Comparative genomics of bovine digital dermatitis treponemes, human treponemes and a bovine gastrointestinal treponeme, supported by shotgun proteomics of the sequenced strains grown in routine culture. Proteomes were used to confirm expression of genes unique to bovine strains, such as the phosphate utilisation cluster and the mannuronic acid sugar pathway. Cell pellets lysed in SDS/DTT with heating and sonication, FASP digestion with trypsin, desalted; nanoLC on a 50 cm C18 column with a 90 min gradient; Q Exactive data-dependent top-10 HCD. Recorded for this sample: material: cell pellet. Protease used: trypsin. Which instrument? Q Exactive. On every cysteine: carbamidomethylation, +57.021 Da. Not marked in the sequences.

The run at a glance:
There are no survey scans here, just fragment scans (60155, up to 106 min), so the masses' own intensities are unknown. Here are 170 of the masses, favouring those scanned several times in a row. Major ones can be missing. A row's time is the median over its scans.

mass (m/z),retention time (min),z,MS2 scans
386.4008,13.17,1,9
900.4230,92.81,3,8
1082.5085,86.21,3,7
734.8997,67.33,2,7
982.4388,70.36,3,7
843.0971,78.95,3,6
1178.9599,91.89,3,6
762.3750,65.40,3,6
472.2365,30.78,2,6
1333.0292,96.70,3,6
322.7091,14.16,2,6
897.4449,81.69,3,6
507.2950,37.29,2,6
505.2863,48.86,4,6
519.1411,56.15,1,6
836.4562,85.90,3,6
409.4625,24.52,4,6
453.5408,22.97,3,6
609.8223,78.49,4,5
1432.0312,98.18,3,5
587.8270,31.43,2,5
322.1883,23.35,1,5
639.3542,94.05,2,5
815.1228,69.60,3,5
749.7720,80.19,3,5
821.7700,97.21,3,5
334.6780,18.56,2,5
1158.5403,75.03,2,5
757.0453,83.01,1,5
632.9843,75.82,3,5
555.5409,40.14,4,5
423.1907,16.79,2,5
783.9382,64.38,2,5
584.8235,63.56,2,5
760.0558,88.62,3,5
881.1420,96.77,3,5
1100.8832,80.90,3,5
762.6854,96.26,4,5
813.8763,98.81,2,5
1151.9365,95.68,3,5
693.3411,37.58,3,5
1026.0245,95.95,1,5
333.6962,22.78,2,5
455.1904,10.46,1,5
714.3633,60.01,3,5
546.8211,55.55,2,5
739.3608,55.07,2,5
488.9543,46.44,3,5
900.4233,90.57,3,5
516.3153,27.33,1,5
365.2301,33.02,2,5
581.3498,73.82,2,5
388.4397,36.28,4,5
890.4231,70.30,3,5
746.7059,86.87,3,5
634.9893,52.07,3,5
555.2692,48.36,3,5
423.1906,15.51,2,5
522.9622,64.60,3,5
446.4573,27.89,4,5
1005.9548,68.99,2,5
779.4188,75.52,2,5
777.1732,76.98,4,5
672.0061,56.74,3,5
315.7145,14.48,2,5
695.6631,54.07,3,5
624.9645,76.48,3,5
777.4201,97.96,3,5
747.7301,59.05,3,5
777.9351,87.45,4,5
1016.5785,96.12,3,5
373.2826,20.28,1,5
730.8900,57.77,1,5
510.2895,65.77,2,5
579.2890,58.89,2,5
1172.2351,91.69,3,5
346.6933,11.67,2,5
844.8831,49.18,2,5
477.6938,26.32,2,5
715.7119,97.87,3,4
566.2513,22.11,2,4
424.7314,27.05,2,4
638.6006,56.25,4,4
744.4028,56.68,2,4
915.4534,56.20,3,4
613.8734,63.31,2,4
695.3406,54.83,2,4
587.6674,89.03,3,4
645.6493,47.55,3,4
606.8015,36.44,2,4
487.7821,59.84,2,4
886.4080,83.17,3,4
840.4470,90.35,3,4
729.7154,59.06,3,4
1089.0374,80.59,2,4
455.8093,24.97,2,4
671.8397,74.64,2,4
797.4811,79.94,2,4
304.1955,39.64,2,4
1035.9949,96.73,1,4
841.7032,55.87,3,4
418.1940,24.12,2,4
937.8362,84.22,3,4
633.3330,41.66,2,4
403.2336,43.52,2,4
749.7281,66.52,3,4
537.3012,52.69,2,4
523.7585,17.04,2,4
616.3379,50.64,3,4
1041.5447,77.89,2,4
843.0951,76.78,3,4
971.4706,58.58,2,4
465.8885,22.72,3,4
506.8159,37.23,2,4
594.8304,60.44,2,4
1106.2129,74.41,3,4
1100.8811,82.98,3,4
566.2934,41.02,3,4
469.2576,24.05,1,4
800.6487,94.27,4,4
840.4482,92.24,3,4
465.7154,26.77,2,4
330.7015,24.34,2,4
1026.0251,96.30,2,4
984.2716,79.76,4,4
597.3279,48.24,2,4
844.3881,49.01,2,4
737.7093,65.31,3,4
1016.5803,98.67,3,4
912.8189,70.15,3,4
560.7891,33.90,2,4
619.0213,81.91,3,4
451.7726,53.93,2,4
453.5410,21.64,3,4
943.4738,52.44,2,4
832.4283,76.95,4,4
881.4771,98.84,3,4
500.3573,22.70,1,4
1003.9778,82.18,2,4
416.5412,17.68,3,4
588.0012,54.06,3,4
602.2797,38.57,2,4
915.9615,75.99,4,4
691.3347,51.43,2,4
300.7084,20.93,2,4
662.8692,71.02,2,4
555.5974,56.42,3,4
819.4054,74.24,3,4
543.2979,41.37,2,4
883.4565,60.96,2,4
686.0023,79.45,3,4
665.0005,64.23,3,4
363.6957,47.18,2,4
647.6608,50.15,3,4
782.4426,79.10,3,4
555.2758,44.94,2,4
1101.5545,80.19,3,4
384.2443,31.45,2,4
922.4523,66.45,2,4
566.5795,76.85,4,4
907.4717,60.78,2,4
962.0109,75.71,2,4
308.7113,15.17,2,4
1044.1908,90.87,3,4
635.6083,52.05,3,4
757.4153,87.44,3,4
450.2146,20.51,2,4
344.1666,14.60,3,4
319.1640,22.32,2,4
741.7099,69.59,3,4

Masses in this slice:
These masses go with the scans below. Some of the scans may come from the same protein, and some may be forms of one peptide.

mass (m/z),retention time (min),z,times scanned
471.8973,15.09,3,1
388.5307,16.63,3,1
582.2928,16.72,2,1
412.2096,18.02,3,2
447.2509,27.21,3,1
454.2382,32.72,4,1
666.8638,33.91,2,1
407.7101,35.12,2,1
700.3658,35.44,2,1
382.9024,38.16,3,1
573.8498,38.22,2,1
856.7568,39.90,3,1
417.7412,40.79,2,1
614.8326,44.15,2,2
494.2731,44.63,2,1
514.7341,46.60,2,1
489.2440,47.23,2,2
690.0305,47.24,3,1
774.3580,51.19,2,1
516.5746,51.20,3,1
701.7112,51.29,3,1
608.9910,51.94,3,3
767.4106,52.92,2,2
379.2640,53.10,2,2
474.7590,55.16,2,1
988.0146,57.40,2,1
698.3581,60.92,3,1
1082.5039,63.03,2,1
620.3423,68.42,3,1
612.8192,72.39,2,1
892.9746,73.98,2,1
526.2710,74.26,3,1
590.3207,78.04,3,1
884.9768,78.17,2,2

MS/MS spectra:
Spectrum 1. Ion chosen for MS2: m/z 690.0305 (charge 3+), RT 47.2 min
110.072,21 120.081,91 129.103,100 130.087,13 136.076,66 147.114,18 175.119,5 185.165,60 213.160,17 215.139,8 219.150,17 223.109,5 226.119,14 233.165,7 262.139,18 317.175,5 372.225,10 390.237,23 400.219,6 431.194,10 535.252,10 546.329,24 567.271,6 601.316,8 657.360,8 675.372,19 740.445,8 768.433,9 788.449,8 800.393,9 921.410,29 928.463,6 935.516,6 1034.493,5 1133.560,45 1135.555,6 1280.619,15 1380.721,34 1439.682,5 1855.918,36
Putative IDs: {"VLSGRPSAYSDFLEGVKDK": "near certain, 99%"}
Peak assignments:
147.11,y1 +K
262.14,y2 +D
390.24,y3 +K
546.33,y5 +GV
675.37,y6 +E
788.45,y7 +L
935.52,y8 +F
1855.92,y17
928.46,y17^2
213.16,b2 +VL
768.43,b8
1133.56,b11 +YSD
1280.62,b12 +F
129.10,y1-18
130.09,y1-17
372.23,y3-18
657.36,y6-18
185.17,a2
740.45,a8
400.22,internal GVKD
120.08,immonium F
136.08,immonium Y

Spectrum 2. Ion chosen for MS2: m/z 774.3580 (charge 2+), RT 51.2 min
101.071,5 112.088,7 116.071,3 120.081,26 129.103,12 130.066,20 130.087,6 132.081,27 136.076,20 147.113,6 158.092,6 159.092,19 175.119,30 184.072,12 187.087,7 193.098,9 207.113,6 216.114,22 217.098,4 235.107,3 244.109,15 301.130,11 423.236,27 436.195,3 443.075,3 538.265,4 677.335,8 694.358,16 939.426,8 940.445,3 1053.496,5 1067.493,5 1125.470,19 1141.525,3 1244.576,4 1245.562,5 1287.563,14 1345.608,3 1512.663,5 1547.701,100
Putative IDs: {"GWGYQFDRDFTR": "near certain, 99%"}
Peak assignments:
175.12,y1 +R
423.24,y3 +FT
538.27,y4 +D
694.36,y5 +R
244.11,b2 +GW
301.13,b3 +G
1125.47,b9
158.09,y1-17
677.34,y5-17
939.43,y7-17
1067.49,y8-17
216.11,a2
1547.70,precursor
101.07,immonium Q
112.09,immonium R-17
120.08,immonium F
136.08,immonium Y
159.09,immonium W

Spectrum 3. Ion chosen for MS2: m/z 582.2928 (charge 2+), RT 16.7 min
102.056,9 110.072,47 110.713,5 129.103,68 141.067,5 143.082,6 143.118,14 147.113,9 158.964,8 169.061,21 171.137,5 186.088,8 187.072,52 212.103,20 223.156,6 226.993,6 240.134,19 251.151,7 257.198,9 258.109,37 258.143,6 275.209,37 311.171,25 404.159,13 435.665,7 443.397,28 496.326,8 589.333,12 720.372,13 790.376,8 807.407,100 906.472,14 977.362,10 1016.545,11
Putative IDs: {"EGAVSMNAEKK": "near certain, 99%"}
Peak assignments:
147.11,y1 +K
275.21,y2 +K
589.33,y5 +NAE
720.37,y6 +M
807.41,y7 +S
906.47,y8 +V
187.07,b2 +EG
258.11,b3 +A
129.10,y1-18
257.20,y2-18
790.38,y7-17
169.06,b2-18
102.06,a1
186.09,internal NA
404.16,internal SMNA

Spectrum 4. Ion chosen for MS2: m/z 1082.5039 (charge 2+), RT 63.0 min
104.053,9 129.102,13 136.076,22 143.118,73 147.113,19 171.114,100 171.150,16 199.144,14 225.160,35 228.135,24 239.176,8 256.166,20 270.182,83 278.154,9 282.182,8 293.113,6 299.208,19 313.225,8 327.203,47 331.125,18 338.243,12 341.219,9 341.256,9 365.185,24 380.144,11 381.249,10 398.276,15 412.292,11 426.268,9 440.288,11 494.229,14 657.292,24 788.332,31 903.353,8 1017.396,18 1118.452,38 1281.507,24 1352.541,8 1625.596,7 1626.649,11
Putative IDs: {"GIVVGLGTDAYTNDMYESMK": "near certain, 99%"}
Peak assignments:
147.11,y1 +K
278.15,y2 +M
365.19,y3 +S
494.23,y4 +E
657.29,y5 +Y
788.33,y6 +M
903.35,y7 +D
1017.40,y8 +N
1118.45,y9 +T
1281.51,y10 +Y
1352.54,y11 +A
171.11,b2 +GI
270.18,b3 +V
426.27,b5 +VG
129.10,y1-18
143.12,a2
398.28,a5
171.15,internal VV-28
199.14,internal VV
228.14,internal GLG
256.17,internal VVG
293.11,internal YE
327.20,internal VGLG
331.13,internal TND
380.14,internal YES
104.05,immonium M
136.08,immonium Y

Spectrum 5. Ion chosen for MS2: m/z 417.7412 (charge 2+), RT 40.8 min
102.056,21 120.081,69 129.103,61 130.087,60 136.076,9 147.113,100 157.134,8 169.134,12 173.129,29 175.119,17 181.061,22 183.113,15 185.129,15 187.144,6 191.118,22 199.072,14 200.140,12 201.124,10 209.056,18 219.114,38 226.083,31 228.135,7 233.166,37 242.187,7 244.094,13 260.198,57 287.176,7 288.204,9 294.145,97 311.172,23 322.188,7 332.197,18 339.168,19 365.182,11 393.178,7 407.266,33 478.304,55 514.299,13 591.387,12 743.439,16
Putative IDs: {"ENIAFIK": "near certain, 99%"}
Peak assignments:
147.11,y1 +K
260.20,y2 +I
407.27,y3 +F
478.30,y4 +A
591.39,y5 +I
244.09,b2 +EN
129.10,y1-18
130.09,y1-17
242.19,y2-18
226.08,b2-18
339.17,b3-18
102.06,a1
157.13,internal IA-28
185.13,internal IA
191.12,internal AF-28
200.14,internal NI-28
219.11,internal AF
228.14,internal NI
332.20,internal IAF
120.08,immonium F

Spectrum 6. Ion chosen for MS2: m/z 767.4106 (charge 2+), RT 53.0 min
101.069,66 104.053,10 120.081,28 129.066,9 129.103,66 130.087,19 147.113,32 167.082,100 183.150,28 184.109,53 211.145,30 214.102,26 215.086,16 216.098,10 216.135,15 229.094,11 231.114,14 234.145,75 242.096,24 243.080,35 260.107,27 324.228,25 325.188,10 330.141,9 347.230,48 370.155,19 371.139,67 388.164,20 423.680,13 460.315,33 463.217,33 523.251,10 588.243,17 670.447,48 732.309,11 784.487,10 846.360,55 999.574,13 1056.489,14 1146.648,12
Putative IDs: {"QMQFTNNPIILSK": "near certain, 99%"}
Peak assignments:
147.11,y1 +K
234.15,y2 +S
347.23,y3 +L
460.32,y4 +I
670.45,y6 +PI
784.49,y7 +N
999.57,y9 +TN
1146.65,y10 +F
260.11,b2 +QM
388.16,b3 +Q
129.10,y1-18
130.09,y1-17
216.14,y2-18
242.10,b2-18
243.08,b2-17
370.16,b3-18
371.14,b3-17
732.31,b6-18
846.36,b7-18
1056.49,b9-18
101.07,a1
183.15,internal PI-28
211.15,internal PI
216.10,internal TN
229.09,internal NN
324.23,internal PII
325.19,internal NPI
330.14,internal TNN
104.05,immonium M
120.08,immonium F

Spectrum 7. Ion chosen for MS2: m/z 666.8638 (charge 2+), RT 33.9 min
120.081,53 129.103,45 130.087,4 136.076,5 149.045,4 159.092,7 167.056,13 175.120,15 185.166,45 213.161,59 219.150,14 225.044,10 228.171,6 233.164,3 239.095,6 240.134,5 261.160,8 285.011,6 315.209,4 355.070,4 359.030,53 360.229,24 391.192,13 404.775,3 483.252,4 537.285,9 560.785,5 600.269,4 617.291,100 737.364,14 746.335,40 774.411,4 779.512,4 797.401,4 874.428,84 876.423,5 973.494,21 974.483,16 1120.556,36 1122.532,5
Putative IDs: {"VLFVKEPESER": "near certain, 99%"}
Peak assignments:
175.12,y1 +R
391.19,y3 +SE
617.29,y5 +PE
746.34,y6 +E
874.43,y7 +K
973.49,y8 +V
1120.56,y9 +F
560.79,y9^2
213.16,b2 +VL
360.23,b3 +F
600.27,y5-17
185.17,a2
228.17,internal VK
233.16,internal LF-28
261.16,internal LF
120.08,immonium F

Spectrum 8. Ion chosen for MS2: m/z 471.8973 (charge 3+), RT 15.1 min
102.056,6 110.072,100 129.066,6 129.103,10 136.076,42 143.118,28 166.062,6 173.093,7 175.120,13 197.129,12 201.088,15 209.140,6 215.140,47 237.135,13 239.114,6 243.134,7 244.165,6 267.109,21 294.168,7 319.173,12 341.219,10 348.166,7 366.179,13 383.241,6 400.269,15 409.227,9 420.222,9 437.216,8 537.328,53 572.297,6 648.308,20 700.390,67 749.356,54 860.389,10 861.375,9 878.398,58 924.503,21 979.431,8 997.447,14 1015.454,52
Putative IDs: {"VAEVHETGGNTGSR": "near certain, 99%"}
Peak assignments:
175.12,y1 +R
319.17,y3 +GS
420.22,y4 +T
648.31,y7 +GGN
749.36,y8 +T
878.40,y9 +E
1015.45,y10 +H
366.18,y8-18^2
860.39,y9-18
861.38,y9-17
997.45,y10-18
143.12,a2
173.09,internal AE-28
201.09,internal AE
209.14,internal VH-28
237.14,internal VH
239.11,internal HE-28
267.11,internal HE
437.22,internal AEVH
102.06,immonium E
110.07,immonium H

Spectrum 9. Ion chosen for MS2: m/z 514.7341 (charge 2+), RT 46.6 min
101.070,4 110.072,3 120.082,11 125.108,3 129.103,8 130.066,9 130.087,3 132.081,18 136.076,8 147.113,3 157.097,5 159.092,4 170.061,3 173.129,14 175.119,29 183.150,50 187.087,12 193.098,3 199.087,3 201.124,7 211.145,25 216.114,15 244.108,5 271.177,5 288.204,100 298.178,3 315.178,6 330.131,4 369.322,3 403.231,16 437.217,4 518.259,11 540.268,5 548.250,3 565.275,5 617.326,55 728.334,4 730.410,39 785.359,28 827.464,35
Putative IDs: {"GWGYQFDR": "near certain, 99%"}
Peak assignments:
175.12,y1 +R
437.22,y3 +FD
565.28,y4 +Q
728.33,y5 +Y
785.36,y6 +G
244.11,b2 +GW
548.25,y4-17
216.11,a2
101.07,immonium Q
120.08,immonium F
136.08,immonium Y
159.09,immonium W
Looks chimeric with: LSPLVDDIR (2+, m/z 514.30): b2 201.12, y2 288.20, b3 298.18, y3 403.23, y4 518.26, y5 617.33, y6 730.41, y7 827.46

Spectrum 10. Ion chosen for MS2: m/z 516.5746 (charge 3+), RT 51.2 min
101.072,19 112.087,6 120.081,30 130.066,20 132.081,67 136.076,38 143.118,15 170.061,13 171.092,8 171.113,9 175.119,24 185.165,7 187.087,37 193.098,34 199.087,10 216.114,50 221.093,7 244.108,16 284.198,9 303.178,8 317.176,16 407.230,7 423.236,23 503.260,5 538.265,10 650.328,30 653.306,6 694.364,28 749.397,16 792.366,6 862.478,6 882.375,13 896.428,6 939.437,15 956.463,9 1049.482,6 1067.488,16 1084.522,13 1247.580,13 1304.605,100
Same neutral mass as scan 2, in a different charge state and at about the same time. Recurring here: that scan's b2, y1, y3, y4 and y5.
Putative IDs: {"GWGYQFDRDFTR": "near certain, 99%"}
Peak assignments:
175.12,y1 +R
423.24,y3 +FT
538.27,y4 +D
694.36,y5 +R
956.46,y7 +FD
1084.52,y8 +Q
1247.58,y9 +Y
1304.61,y10 +G
244.11,b2 +GW
792.37,y6-17
939.44,y7-17
1067.49,y8-17
216.11,a2
193.10,internal GY-28
221.09,internal GY
101.07,immonium Q
112.09,immonium R-17
120.08,immonium F
136.08,immonium Y
Looks chimeric with: GILVFAEQR (2+, m/z 516.80): b2 171.11, b3 284.20, y2 303.18, y4 503.26, y5 650.33, y6 749.40, y7 862.48

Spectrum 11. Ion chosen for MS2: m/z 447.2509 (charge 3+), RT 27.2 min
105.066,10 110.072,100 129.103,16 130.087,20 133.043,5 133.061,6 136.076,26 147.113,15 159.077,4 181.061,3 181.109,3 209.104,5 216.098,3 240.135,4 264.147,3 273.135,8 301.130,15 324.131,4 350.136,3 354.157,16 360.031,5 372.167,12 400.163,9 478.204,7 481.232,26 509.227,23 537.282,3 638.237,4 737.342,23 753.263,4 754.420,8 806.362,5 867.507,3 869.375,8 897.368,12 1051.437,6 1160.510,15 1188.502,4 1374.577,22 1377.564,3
Putative IDs: {"SQGTVLSAHQLAK": "very likely, 90%"}
Peak assignments:
147.11,y1 +K
754.42,y7
867.51,y8 +L
216.10,b2 +SQ
129.10,y1-18
130.09,y1-17
110.07,immonium H
Looks chimeric with: HYAHIDCPGHADYVK (4+, m/z 446.46): b2 301.13, b3 372.17, b4 509.23, b7 897.37, b9 1051.44, b10 1188.50

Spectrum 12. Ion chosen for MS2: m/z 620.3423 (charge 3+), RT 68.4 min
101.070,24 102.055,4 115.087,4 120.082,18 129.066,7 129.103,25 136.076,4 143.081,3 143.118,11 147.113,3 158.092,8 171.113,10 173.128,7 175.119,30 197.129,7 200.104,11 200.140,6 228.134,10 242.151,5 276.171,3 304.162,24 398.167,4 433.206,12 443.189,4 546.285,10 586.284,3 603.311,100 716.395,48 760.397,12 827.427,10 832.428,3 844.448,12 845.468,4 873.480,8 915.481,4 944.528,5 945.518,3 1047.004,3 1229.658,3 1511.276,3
Putative IDs: {"GALNFKEIAAQLGIEER": "near certain, 99%"}
Peak assignments:
175.12,y1 +R
304.16,y2 +E
433.21,y3 +E
546.29,y4 +I
603.31,y5 +G
716.40,y6 +L
844.45,y7 +Q
915.48,y8 +A
129.07,b2 +GA
242.15,b3 +L
760.40,b7
873.48,b8 +I
944.53,b9 +A
158.09,y1-17
586.28,y5-17
827.43,y7-17
101.07,a2
115.09,internal AA-28
143.08,internal AA
143.12,internal LG-28
171.11,internal LG
200.10,internal AQ
200.14,internal LN-28
228.13,internal LN
276.17,internal FK
102.06,immonium E
120.08,immonium F

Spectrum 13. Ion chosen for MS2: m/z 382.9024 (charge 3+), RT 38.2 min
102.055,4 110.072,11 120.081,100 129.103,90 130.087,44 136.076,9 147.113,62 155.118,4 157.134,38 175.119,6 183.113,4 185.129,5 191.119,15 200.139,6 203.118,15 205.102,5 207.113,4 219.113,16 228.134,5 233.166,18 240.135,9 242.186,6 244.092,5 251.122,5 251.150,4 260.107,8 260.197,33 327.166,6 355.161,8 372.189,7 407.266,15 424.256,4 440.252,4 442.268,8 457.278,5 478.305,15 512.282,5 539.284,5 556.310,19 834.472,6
Against scan 5, the neutral mass is about 312.22 Da heavier. The peaks in common include that scan's y1, y2, y3 and y4. Moved by the same mass: that scan's b2 to 556.31 (b5 here).
Putative IDs: {"AIKENIAFIK": "near certain, 99%"}
Peak assignments:
147.11,y1 +K
260.20,y2 +I
407.27,y3 +F
478.31,y4 +A
834.47,y7 +ENI
185.13,b2 +AI
442.27,b4 +KE
556.31,b5 +N
129.10,y1-18
130.09,y1-17
242.19,y2-18
424.26,b4-18
539.28,b5-17
157.13,a2
191.12,internal AF-28
200.14,internal NI-28
219.11,internal AF
228.13,internal NI
244.09,internal EN
372.19,internal KEN
102.06,immonium E
120.08,immonium F

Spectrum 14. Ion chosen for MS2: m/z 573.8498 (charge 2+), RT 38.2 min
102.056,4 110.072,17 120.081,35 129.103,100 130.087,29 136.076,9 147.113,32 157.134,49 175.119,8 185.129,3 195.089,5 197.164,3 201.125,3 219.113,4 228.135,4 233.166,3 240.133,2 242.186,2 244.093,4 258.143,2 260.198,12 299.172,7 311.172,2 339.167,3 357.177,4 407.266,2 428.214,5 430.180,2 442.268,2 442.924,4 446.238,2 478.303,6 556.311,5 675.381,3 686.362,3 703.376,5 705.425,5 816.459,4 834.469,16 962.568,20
Same neutral mass as scan 13, at another charge and at about the same time. Shared peaks include that scan's b2, b4, b5, y1, y2, y3, y4 and y7.
Putative IDs: {"AIKENIAFIK": "near certain, 99%"}
Peak assignments:
147.11,y1 +K
260.20,y2 +I
407.27,y3 +F
478.30,y4 +A
705.43,y6 +NI
834.47,y7 +E
962.57,y8 +K
185.13,b2 +AI
442.27,b4 +KE
556.31,b5 +N
129.10,y1-18
130.09,y1-17
242.19,y2-18
816.46,y7-18
157.13,a2
219.11,internal AF
228.14,internal NI
240.13,internal KE-18
244.09,internal EN
258.14,internal KE
299.17,internal NIA
339.17,internal ENI-18
357.18,internal ENI
428.21,internal ENIA
446.24,internal NIAF
102.06,immonium E
120.08,immonium F

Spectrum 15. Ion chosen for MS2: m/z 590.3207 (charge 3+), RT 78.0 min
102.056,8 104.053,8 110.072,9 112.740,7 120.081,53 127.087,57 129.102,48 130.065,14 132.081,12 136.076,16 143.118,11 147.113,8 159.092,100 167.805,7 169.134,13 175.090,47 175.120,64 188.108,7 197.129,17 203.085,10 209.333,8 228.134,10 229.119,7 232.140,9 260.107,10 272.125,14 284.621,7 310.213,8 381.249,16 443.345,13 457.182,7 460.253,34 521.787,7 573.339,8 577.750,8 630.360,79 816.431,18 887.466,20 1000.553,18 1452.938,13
Putative IDs: {"AMGVDVPVLAWGIGIDR": "near certain, 99%"}
Peak assignments:
175.12,y1 +R
460.25,y4 +GID
573.34,y5 +I
630.36,y6 +G
816.43,y7 +W
887.47,y8 +A
1000.55,y9 +L
203.09,b2 +AM
260.11,b3 +G
175.09,a2
169.13,internal VP-28
197.13,internal VP
228.13,internal GIG
229.12,internal ID
272.13,internal GVD
310.21,internal PVL
381.25,internal PVLA
104.05,immonium M
159.09,immonium W

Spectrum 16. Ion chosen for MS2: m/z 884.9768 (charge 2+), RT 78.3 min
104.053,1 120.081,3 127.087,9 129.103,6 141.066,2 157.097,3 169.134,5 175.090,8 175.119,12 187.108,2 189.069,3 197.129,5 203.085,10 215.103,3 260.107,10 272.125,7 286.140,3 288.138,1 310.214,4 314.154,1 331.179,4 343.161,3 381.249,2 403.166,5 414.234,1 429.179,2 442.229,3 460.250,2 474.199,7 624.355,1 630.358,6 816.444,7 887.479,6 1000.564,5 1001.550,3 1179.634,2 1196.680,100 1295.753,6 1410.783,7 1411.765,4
The same neutral mass as scan 15, in a different charge state and at about the same time. The peaks in common include that scan's b2, b3, y1, y4, y6, y7, y8 and y9.
Putative IDs: {"AMGVDVPVLAWGIGIDR": "near certain, 99%"}
Peak assignments:
175.12,y1 +R
460.25,y4 +GID
630.36,y6 +GI
816.44,y7 +W
887.48,y8 +A
1000.56,y9 +L
1196.68,y11 +PV
1295.75,y12 +V
1410.78,y13 +D
203.09,b2 +AM
260.11,b3 +G
474.20,b5 +VD
1179.63,y11-17
175.09,a2
129.10,internal GV-28
157.10,internal GV
169.13,internal VP-28
187.11,internal VD-28
189.07,internal MG
197.13,internal VP
215.10,internal VD
272.13,internal GVD
286.14,internal GID
288.14,internal MGV
310.21,internal PVL
381.25,internal PVLA
403.17,internal MGVD
624.36,internal PVLAWG
104.05,immonium M

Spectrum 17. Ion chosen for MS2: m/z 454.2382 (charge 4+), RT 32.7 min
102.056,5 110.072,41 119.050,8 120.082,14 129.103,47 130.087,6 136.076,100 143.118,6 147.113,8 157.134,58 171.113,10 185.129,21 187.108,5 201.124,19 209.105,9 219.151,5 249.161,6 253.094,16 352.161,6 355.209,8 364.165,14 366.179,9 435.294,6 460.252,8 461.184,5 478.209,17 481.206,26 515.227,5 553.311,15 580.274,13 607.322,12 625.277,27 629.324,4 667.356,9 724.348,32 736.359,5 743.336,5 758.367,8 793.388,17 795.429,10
Putative IDs: {"DIHDVYYIKNPTHAK": "likely, 70%", "DIHDVYYLKNPTHAK": "long shot, 25%"}
Leucine and isoleucine cannot be told apart here.
Peak assignments for the first candidate:
147.11,y1 +K
355.21,y3 +HA
553.31,y5 +PT
667.36,y6 +N
366.18,b3 +DIH
481.21,b4 +D
580.27,b5 +V
743.34,b6 +Y
129.10,y1-18
130.09,y1-17
201.12,a2
209.11,internal HA
253.09,internal HD
352.16,internal HDV
515.23,internal HDVY
110.07,immonium H
136.08,immonium Y

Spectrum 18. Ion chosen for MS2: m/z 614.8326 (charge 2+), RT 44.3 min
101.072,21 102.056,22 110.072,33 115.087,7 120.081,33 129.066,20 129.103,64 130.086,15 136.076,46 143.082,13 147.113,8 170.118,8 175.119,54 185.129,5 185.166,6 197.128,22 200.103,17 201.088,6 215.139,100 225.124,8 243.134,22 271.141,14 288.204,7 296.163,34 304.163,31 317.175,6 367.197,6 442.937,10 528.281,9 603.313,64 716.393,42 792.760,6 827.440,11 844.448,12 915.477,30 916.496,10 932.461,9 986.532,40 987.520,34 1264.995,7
Compared with scan 12, this peptide measures about 630.35 Da lighter. Recurring here: that scan's y1, y2, y5, y6, y7 and y8.
Putative IDs: {"EIAAQLGIEER": "near certain, 99%"}
Peak assignments:
175.12,y1 +R
304.16,y2 +E
603.31,y5 +GIE
716.39,y6 +L
844.45,y7 +Q
915.48,y8 +A
986.53,y9 +A
243.13,b2 +EI
528.28,y4-18
827.44,y7-17
225.12,b2-18
296.16,b3-18
367.20,b4-18
102.06,a1
215.14,a2
115.09,internal AA-28
143.08,internal AA
185.13,internal IA
200.10,internal AQ
271.14,internal AAQ
101.07,immonium Q

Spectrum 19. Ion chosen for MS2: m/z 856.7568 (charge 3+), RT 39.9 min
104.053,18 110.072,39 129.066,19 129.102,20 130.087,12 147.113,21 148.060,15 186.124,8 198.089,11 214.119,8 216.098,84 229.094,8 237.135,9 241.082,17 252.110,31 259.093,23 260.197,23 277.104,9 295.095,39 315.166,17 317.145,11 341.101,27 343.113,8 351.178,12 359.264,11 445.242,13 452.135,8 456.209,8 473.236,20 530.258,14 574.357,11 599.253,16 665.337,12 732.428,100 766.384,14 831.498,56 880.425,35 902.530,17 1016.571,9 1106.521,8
Putative IDs: {"TNTNVVHNPESNMNNAVGTTNVLK": "near certain, 99%"}
Peak assignments:
147.11,y1 +K
260.20,y2 +L
359.26,y3 +V
574.36,y5 +TN
732.43,y7 +GT
831.50,y8 +V
902.53,y9 +A
1016.57,y10 +N
216.10,b2 +TN
317.15,b3 +T
530.26,b5 +NV
766.38,b7 +VH
880.43,b8 +N
1106.52,b10 +PE
129.10,y1-18
130.09,y1-17
198.09,b2-18
186.12,internal NV-28
214.12,internal NV
229.09,internal NN
237.14,internal VH
252.11,internal HN
315.17,internal TNV
351.18,internal VHN
104.05,immonium M
110.07,immonium H

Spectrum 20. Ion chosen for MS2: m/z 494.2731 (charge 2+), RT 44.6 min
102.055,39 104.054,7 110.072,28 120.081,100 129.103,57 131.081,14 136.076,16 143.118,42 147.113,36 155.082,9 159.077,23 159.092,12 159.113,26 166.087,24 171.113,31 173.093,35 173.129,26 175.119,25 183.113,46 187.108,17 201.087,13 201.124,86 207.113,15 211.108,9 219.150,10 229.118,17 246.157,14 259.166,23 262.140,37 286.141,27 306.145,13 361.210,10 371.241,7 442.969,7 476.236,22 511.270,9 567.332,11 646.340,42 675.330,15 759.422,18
Putative IDs: {"EVLGIDVDK": "near certain, 99%"}
Peak assignments:
147.11,y1 +K
262.14,y2 +D
361.21,y3 +V
476.24,y4 +D
646.34,y6 +GI
759.42,y7 +L
229.12,b2 +EV
129.10,y1-18
211.11,b2-18
102.06,a1
201.12,a2
286.14,internal GID

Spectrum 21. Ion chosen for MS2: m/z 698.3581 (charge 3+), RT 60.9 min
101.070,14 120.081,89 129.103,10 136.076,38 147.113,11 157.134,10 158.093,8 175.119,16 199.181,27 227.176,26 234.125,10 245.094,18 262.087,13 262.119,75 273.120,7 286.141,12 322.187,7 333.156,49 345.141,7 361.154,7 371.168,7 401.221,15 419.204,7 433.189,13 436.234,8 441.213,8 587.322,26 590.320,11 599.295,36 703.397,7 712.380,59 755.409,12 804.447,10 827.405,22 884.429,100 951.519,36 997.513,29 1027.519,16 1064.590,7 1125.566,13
Putative IDs: {"VDATHLSDFYQTEGIVLGK": "toss-up, 60%", "anything else": "toss-up, 40%"}
Peak assignments:
147.11,y1 +K
997.51,y18^2
286.14,b3 +VDA
129.10,y1-18
101.07,immonium Q
120.08,immonium F
136.08,immonium Y
Looks chimeric with: ILVNM(+15.99)PASQGAIGDIYNFR (3+, m/z 699.03): y1 175.12, b2 227.18, y2 322.19, b5 587.32, y4 599.30, y5 712.38, b7 755.41, y6 827.41, y7 884.43, b10 1027.52, y10 1125.57

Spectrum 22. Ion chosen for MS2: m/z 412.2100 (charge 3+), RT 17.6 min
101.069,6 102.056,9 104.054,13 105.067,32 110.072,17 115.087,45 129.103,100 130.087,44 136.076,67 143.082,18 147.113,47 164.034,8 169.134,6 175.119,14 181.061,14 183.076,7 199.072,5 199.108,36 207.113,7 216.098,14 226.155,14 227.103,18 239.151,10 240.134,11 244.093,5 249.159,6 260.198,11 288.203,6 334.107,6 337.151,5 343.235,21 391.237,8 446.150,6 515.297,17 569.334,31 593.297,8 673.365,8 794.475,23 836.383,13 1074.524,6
Putative IDs: {"AAQKNESDMIK": "near certain, 99%"}
Peak assignments:
147.11,y1 +K
260.20,y2 +I
391.24,y3 +M
593.30,y5 +SD
836.38,y7 +NE
143.08,b2 +AA
129.10,y1-18
130.09,y1-17
1074.52,y9-18
115.09,a2
334.11,internal SDM
446.15,internal NESD
102.06,immonium E
104.05,immonium M

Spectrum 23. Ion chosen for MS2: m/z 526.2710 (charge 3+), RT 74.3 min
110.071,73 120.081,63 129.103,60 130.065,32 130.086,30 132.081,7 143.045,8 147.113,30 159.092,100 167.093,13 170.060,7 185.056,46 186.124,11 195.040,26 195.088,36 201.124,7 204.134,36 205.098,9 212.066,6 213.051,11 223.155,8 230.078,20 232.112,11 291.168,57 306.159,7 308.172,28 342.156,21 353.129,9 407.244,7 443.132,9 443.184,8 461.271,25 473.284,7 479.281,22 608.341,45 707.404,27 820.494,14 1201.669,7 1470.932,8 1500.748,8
Putative IDs: {"DNWFGHLVFGLSGK": "near certain, 99%"}
Peak assignments:
147.11,y1 +K
204.13,y2 +G
291.17,y3 +S
461.27,y5 +GL
608.34,y6 +F
707.40,y7 +V
820.49,y8 +L
479.28,y9^2 +H
230.08,b2 +DN
129.10,y1-18
130.09,y1-17
186.12,y2-18
212.07,b2-18
213.05,b2-17
167.09,internal GH-28
195.09,internal GH
201.12,internal LS
205.10,internal FG
308.17,internal GHL
342.16,internal FGH
110.07,immonium H
120.08,immonium F
159.09,immonium W

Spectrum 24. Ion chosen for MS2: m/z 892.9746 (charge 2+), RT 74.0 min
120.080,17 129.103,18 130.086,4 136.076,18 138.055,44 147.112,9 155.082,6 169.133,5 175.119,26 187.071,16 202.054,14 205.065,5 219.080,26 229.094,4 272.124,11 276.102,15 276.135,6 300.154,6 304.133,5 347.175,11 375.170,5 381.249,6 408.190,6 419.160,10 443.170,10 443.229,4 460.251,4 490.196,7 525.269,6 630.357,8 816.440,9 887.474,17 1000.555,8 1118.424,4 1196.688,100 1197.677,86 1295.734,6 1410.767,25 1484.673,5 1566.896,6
Relative to scan 15, the neutral mass is about 15.99 Da heavier. Recurring here: that scan's y1, y4, y6, y7, y8 and y9. Moved by the same mass: that scan's b2 to 219.08, b3 to 276.10.
Putative IDs: {"AM(+15.99)GVDVPVLAWGIGIDR": "near certain, 99%"}
Peak assignments:
175.12,y1 +R
460.25,y4 +GID
630.36,y6 +GI
816.44,y7 +W
887.47,y8 +A
1000.56,y9 +L
1196.69,y11 +PV
1295.73,y12 +V
1410.77,y13 +D
219.08,b2 +AM(+15.99)
276.10,b3 +G
375.17,b4 +V
490.20,b5 +D
443.23,y4-17
155.08,b2-64
525.27,b6-64
347.18,a4
205.07,internal M(+15.99)G
272.12,internal GVD
304.13,internal M(+15.99)GV
381.25,internal PVLA
419.16,internal M(+15.99)GVD

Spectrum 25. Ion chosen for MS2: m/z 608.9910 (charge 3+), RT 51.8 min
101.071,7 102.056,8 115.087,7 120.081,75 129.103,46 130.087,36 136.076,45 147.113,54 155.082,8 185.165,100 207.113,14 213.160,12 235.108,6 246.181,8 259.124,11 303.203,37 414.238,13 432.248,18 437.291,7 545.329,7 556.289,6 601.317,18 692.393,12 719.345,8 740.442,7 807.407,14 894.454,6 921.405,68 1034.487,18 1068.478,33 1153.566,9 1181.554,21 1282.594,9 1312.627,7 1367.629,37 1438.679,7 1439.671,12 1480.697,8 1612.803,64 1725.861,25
Compared with scan 1, the neutral mass is about 243.12 Da lighter. Recurring here: that scan's b2 and y1. Moved by the same mass: scan 1's y5 to 303.20 (y3 here), y6 to 432.25 (y4 here), y7 to 545.33 (y5 here), y8 to 692.39 (y6 here), y17 to 1612.80 (y15 here).
Putative IDs: {"VLSGRPSAYSDFLEGVK": "near certain, 99%"}
Peak assignments:
147.11,y1 +K
246.18,y2 +V
303.20,y3 +G
432.25,y4 +E
545.33,y5 +L
692.39,y6 +F
894.45,y8 +SD
1312.63,y12
1612.80,y15 +SGR
1725.86,y16 +L
213.16,b2 +VL
129.10,y1-18
130.09,y1-17
414.24,y4-18
185.17,a2
207.11,internal AY-28
235.11,internal AY
102.06,immonium E
120.08,immonium F
136.08,immonium Y

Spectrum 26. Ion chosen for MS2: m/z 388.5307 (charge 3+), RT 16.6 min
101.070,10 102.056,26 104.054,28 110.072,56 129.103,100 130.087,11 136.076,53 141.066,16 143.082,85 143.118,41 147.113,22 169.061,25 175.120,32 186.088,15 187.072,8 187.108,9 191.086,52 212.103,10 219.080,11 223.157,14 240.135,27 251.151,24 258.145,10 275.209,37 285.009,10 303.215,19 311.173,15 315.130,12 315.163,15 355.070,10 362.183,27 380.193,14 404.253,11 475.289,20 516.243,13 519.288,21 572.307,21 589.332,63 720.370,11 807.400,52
Same neutral mass as scan 3, at another charge and at about the same time. The peaks in common include scan 3's b2, y1, y2, y5, y6 and y7.
Putative IDs: {"EGAVSMNAEKK": "near certain, 99%"}
Peak assignments:
147.11,y1 +K
275.21,y2 +K
404.25,y3 +E
475.29,y4 +A
589.33,y5 +N
720.37,y6 +M
807.40,y7 +S
187.07,b2 +EG
129.10,y1-18
130.09,y1-17
572.31,y5-17
169.06,b2-18
102.06,a1
240.14,internal AVS-18
258.15,internal AVS
315.13,internal NAE
104.05,immonium M

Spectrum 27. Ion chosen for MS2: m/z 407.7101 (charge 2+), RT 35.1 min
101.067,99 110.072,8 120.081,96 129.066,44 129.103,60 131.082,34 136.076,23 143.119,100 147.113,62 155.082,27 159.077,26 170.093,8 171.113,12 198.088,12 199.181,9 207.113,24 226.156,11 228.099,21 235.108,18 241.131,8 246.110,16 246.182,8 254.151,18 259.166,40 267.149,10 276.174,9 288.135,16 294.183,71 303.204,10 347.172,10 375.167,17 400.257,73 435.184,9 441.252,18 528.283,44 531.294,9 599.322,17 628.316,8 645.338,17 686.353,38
Putative IDs: {"GASASFFK": "near certain, 99%"}
Peak assignments:
147.11,y1 +K
294.18,y2 +F
441.25,y3 +F
528.28,y4 +S
599.32,y5 +A
686.35,y6 +S
129.07,b2 +GA
129.10,y1-18
276.17,y2-18
198.09,b3-18
228.10,internal SAS-18
246.11,internal SAS
120.08,immonium F
Looks chimeric with: GLNMPGVK (2+, m/z 408.23): b2 171.11, y2 246.18, y3 303.20, y4 400.26, y5 531.29, y6 645.34

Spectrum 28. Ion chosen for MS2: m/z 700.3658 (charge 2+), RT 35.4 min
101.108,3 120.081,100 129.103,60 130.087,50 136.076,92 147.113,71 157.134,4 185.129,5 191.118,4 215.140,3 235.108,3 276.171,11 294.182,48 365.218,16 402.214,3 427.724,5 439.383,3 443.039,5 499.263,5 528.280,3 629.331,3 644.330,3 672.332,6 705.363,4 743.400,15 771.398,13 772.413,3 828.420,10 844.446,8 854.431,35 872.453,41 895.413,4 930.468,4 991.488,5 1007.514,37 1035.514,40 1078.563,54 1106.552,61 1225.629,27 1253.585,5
Putative IDs: {"IAERDSVTYAFK": "near certain, 99%"}
Peak assignments:
147.11,y1 +K
294.18,y2 +F
365.22,y3 +A
528.28,y4 +Y
629.33,y5 +T
930.47,y8 +DSV
185.13,b2 +IA
672.33,b6
771.40,b7 +V
872.45,b8 +T
1035.51,b9 +Y
1106.55,b10 +A
129.10,y1-18
130.09,y1-17
276.17,y2-18
854.43,b8-18
427.72,b8-18^2
157.13,a2
1007.51,a9
1078.56,a10
235.11,internal YA
101.11,immonium K
120.08,immonium F
136.08,immonium Y

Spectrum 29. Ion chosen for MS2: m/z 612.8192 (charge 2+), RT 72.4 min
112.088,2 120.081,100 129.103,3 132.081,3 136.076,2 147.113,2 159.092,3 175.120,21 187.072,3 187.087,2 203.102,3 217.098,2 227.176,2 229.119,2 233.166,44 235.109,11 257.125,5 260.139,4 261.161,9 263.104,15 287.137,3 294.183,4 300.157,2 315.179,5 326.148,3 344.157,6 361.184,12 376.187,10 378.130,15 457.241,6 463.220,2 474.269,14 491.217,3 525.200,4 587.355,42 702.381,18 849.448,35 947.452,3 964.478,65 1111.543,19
Putative IDs: {"LFDFDILGER": "near certain, 99%"}
Peak assignments:
175.12,y1 +R
361.18,y3 +GE
474.27,y4 +L
587.36,y5 +I
294.18,y5^2
702.38,y6 +D
849.45,y7 +F
964.48,y8 +D
1111.54,y9 +F
261.16,b2 +LF
376.19,b3 +D
287.14,y2-17
344.16,y3-17
457.24,y4-17
947.45,y8-17
233.17,a2
187.07,internal GE
227.18,internal IL
229.12,internal DI
235.11,internal FD-28
263.10,internal FD
300.16,internal LGE
378.13,internal DFD
491.22,internal DFDI
525.20,internal FDFD
112.09,immonium R-17
120.08,immonium F

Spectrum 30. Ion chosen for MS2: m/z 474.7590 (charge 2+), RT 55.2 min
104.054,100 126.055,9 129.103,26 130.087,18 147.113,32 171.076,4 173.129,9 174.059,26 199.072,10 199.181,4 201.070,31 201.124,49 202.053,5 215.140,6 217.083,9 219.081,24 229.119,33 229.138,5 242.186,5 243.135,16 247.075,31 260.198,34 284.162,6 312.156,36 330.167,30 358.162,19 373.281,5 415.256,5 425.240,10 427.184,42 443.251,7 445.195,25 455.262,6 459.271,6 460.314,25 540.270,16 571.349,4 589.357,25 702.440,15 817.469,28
Putative IDs: {"MDIESIIK": "near certain, 99%"}
Peak assignments:
147.11,y1 +K
260.20,y2 +I
373.28,y3 +I
460.31,y4 +S
589.36,y5 +E
702.44,y6 +I
817.47,y7 +D
247.08,b2 +MD
129.10,y1-18
130.09,y1-17
242.19,y2-18
571.35,y5-18
219.08,a2
173.13,internal SI-28
199.07,internal ES-18
201.12,internal SI
215.14,internal IE-28
217.08,internal ES
229.12,internal DI
243.14,internal IE
312.16,internal IES-18
330.17,internal IES
358.16,internal DIE
443.25,internal IESI
445.20,internal DIES
104.05,immonium M

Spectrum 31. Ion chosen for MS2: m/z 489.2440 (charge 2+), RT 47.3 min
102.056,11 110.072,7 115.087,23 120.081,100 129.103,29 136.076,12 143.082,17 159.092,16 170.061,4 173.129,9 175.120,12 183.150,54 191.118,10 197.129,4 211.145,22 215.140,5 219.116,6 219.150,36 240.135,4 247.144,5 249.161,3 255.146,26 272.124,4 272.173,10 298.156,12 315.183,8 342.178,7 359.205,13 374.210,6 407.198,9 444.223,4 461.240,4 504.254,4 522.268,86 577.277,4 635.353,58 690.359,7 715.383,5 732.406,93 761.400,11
Putative IDs: not identified

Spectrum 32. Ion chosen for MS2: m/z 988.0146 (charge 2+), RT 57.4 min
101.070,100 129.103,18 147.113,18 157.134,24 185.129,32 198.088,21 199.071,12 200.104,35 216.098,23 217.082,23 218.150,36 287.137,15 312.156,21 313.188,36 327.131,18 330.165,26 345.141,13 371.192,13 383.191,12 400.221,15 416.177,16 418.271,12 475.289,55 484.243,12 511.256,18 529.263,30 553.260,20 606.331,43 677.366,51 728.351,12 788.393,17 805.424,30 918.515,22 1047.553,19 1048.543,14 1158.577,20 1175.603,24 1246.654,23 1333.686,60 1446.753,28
Putative IDs: {"LAQSELSAQELQAMGSIAK": "near certain, 99%"}
Peak assignments:
147.11,y1 +K
218.15,y2 +A
418.27,y4 +SI
475.29,y5 +G
606.33,y6 +M
677.37,y7 +A
805.42,y8 +Q
918.52,y9 +L
1047.55,y10 +E
1175.60,y11 +Q
1246.65,y12 +A
1333.69,y13 +S
1446.75,y14 +L
185.13,b2 +LA
313.19,b3 +Q
400.22,b4 +S
529.26,b5 +E
129.10,y1-18
1158.58,y11-17
383.19,b4-17
511.26,b5-18
157.13,a2
198.09,internal QS-18
199.07,internal SE-18
200.10,internal AQ
216.10,internal QS
217.08,internal SE
287.14,internal AQS
312.16,internal SEL-18
327.13,internal QSE-18
330.17,internal SEL
345.14,internal QSE
371.19,internal QEL
416.18,internal AQSE
101.07,immonium Q

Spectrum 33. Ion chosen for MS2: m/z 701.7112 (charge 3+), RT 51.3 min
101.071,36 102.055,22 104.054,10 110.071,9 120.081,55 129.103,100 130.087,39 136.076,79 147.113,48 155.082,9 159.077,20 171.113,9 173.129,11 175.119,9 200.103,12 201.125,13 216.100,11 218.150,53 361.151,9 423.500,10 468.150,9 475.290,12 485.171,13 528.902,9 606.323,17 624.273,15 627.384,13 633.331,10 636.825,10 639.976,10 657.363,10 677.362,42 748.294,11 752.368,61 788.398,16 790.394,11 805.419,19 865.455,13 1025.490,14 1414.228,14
Compared with scan 32, the neutral mass is about 128.10 Da heavier. Recurring here: that scan's y1, y2, y5, y6, y7 and y8. Shifted by that mass: scan 32's b5 to 657.36 (b6 here).
Putative IDs: {"KLAQSELSAQELQAMGSIAK": "very likely, 90%"}
Peak assignments:
147.11,y1 +K
218.15,y2 +A
475.29,y5 +GSI
606.32,y6 +M
677.36,y7 +A
805.42,y8 +Q
788.40,y15^2
657.36,b6
129.10,y1-18
130.09,y1-17
201.13,y2-17
101.07,immonium Q
102.06,immonium E
104.05,immonium M

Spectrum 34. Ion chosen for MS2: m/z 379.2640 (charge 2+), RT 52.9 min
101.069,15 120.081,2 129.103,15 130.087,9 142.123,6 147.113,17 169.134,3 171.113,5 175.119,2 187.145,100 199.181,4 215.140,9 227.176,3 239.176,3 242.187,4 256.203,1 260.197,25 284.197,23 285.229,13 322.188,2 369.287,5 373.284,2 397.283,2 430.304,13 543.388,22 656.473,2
Putative IDs: {"TLLGILK": "near certain, 98%"}
Peak assignments:
147.11,y1 +K
260.20,y2 +L
373.28,y3 +I
430.30,y4 +G
543.39,y5 +L
656.47,y6 +L
215.14,b2 +TL
129.10,y1-18
130.09,y1-17
242.19,y2-18
187.15,a2
171.11,internal LG
199.18,internal LL-28
227.18,internal LL
284.20,internal LLG
397.28,internal LLGI

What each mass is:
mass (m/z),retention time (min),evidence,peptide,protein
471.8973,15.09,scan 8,VAEVHETGGNTGSR,pheS
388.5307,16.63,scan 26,EGAVSMNAEKK,pheS
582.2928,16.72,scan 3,EGAVSMNAEKK,pheS
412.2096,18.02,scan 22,AAQKNESDMIK,ssnA
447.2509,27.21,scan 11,SQGTVLSAHQLAK,pheS
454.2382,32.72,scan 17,DIHDVYYIKNPTHAK (I or L uncertain),pheS
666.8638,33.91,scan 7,VLFVKEPESER,pheS
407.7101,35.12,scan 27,GASASFFK,pheS
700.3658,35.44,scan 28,IAERDSVTYAFK,pheS
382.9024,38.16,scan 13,AIKENIAFIK,ssnA
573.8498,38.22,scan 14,AIKENIAFIK,ssnA
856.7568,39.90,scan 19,TNTNVVHNPESNMNNAVGTTNVLK,ssnA
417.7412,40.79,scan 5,ENIAFIK,ssnA
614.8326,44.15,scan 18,EIAAQLGIEER,pheS
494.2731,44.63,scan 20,EVLGIDVDK,ssnA
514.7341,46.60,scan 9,GWGYQFDR,pheS
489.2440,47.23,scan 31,no label,-
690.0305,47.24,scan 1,VLSGRPSAYSDFLEGVKDK,pheS
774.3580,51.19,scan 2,GWGYQFDRDFTR,pheS
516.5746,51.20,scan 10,GWGYQFDRDFTR,pheS
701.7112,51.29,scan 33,KLAQSELSAQELQAMGSIAK,pheS
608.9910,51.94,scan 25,VLSGRPSAYSDFLEGVK,pheS
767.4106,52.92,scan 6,QMQFTNNPIILSK,ssnA
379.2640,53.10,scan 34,TLLGILK,pheS
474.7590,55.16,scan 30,MDIESIIK,pheS
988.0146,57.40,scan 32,LAQSELSAQELQAMGSIAK,pheS
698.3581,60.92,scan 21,VDATHLSDFYQTEGIVLGK (uncertain),"pheS, if the peptide is right"
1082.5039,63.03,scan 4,GIVVGLGTDAYTNDMYESMK,ssnA
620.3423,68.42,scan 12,GALNFKEIAAQLGIEER,pheS
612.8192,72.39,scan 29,LFDFDILGER,ssnA
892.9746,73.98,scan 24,AM(+15.99)GVDVPVLAWGIGIDR,pheS
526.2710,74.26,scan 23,DNWFGHLVFGLSGK,ssnA
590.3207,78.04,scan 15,AMGVDVPVLAWGIGIDR,pheS
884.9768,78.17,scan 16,AMGVDVPVLAWGIGIDR,pheS

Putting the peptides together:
- Scans 1, 2, 3, 7, 8, 9, 10, 11, 12, 15, 16, 17, 18, 24, 25, 26, 27, 28, 30, 32, 33 and 34: 18 peptides of phenylalanine--tRNA ligase (pheS, A0A0B7GVG9, Treponema phagedenis). These scans cover residues 1-8, 94-110, 122-143, 161-180, 183-202, 252-270, 304-318, 328-353, 359-371, 414-420 and 473-489 of its 515 residues. Scan 21 may belong here too.
- Scans 4, 5, 6, 13, 14, 19, 20, 22, 23 and 29: 9 peptides of Aminohydrolase SsnA (ssnA, A0A0B7GW06, Treponema phagedenis). These scans cover residues 169-189, 245-254, 274-297, 302-321, 343-355, 386-399 and 416-424 of its 440 residues.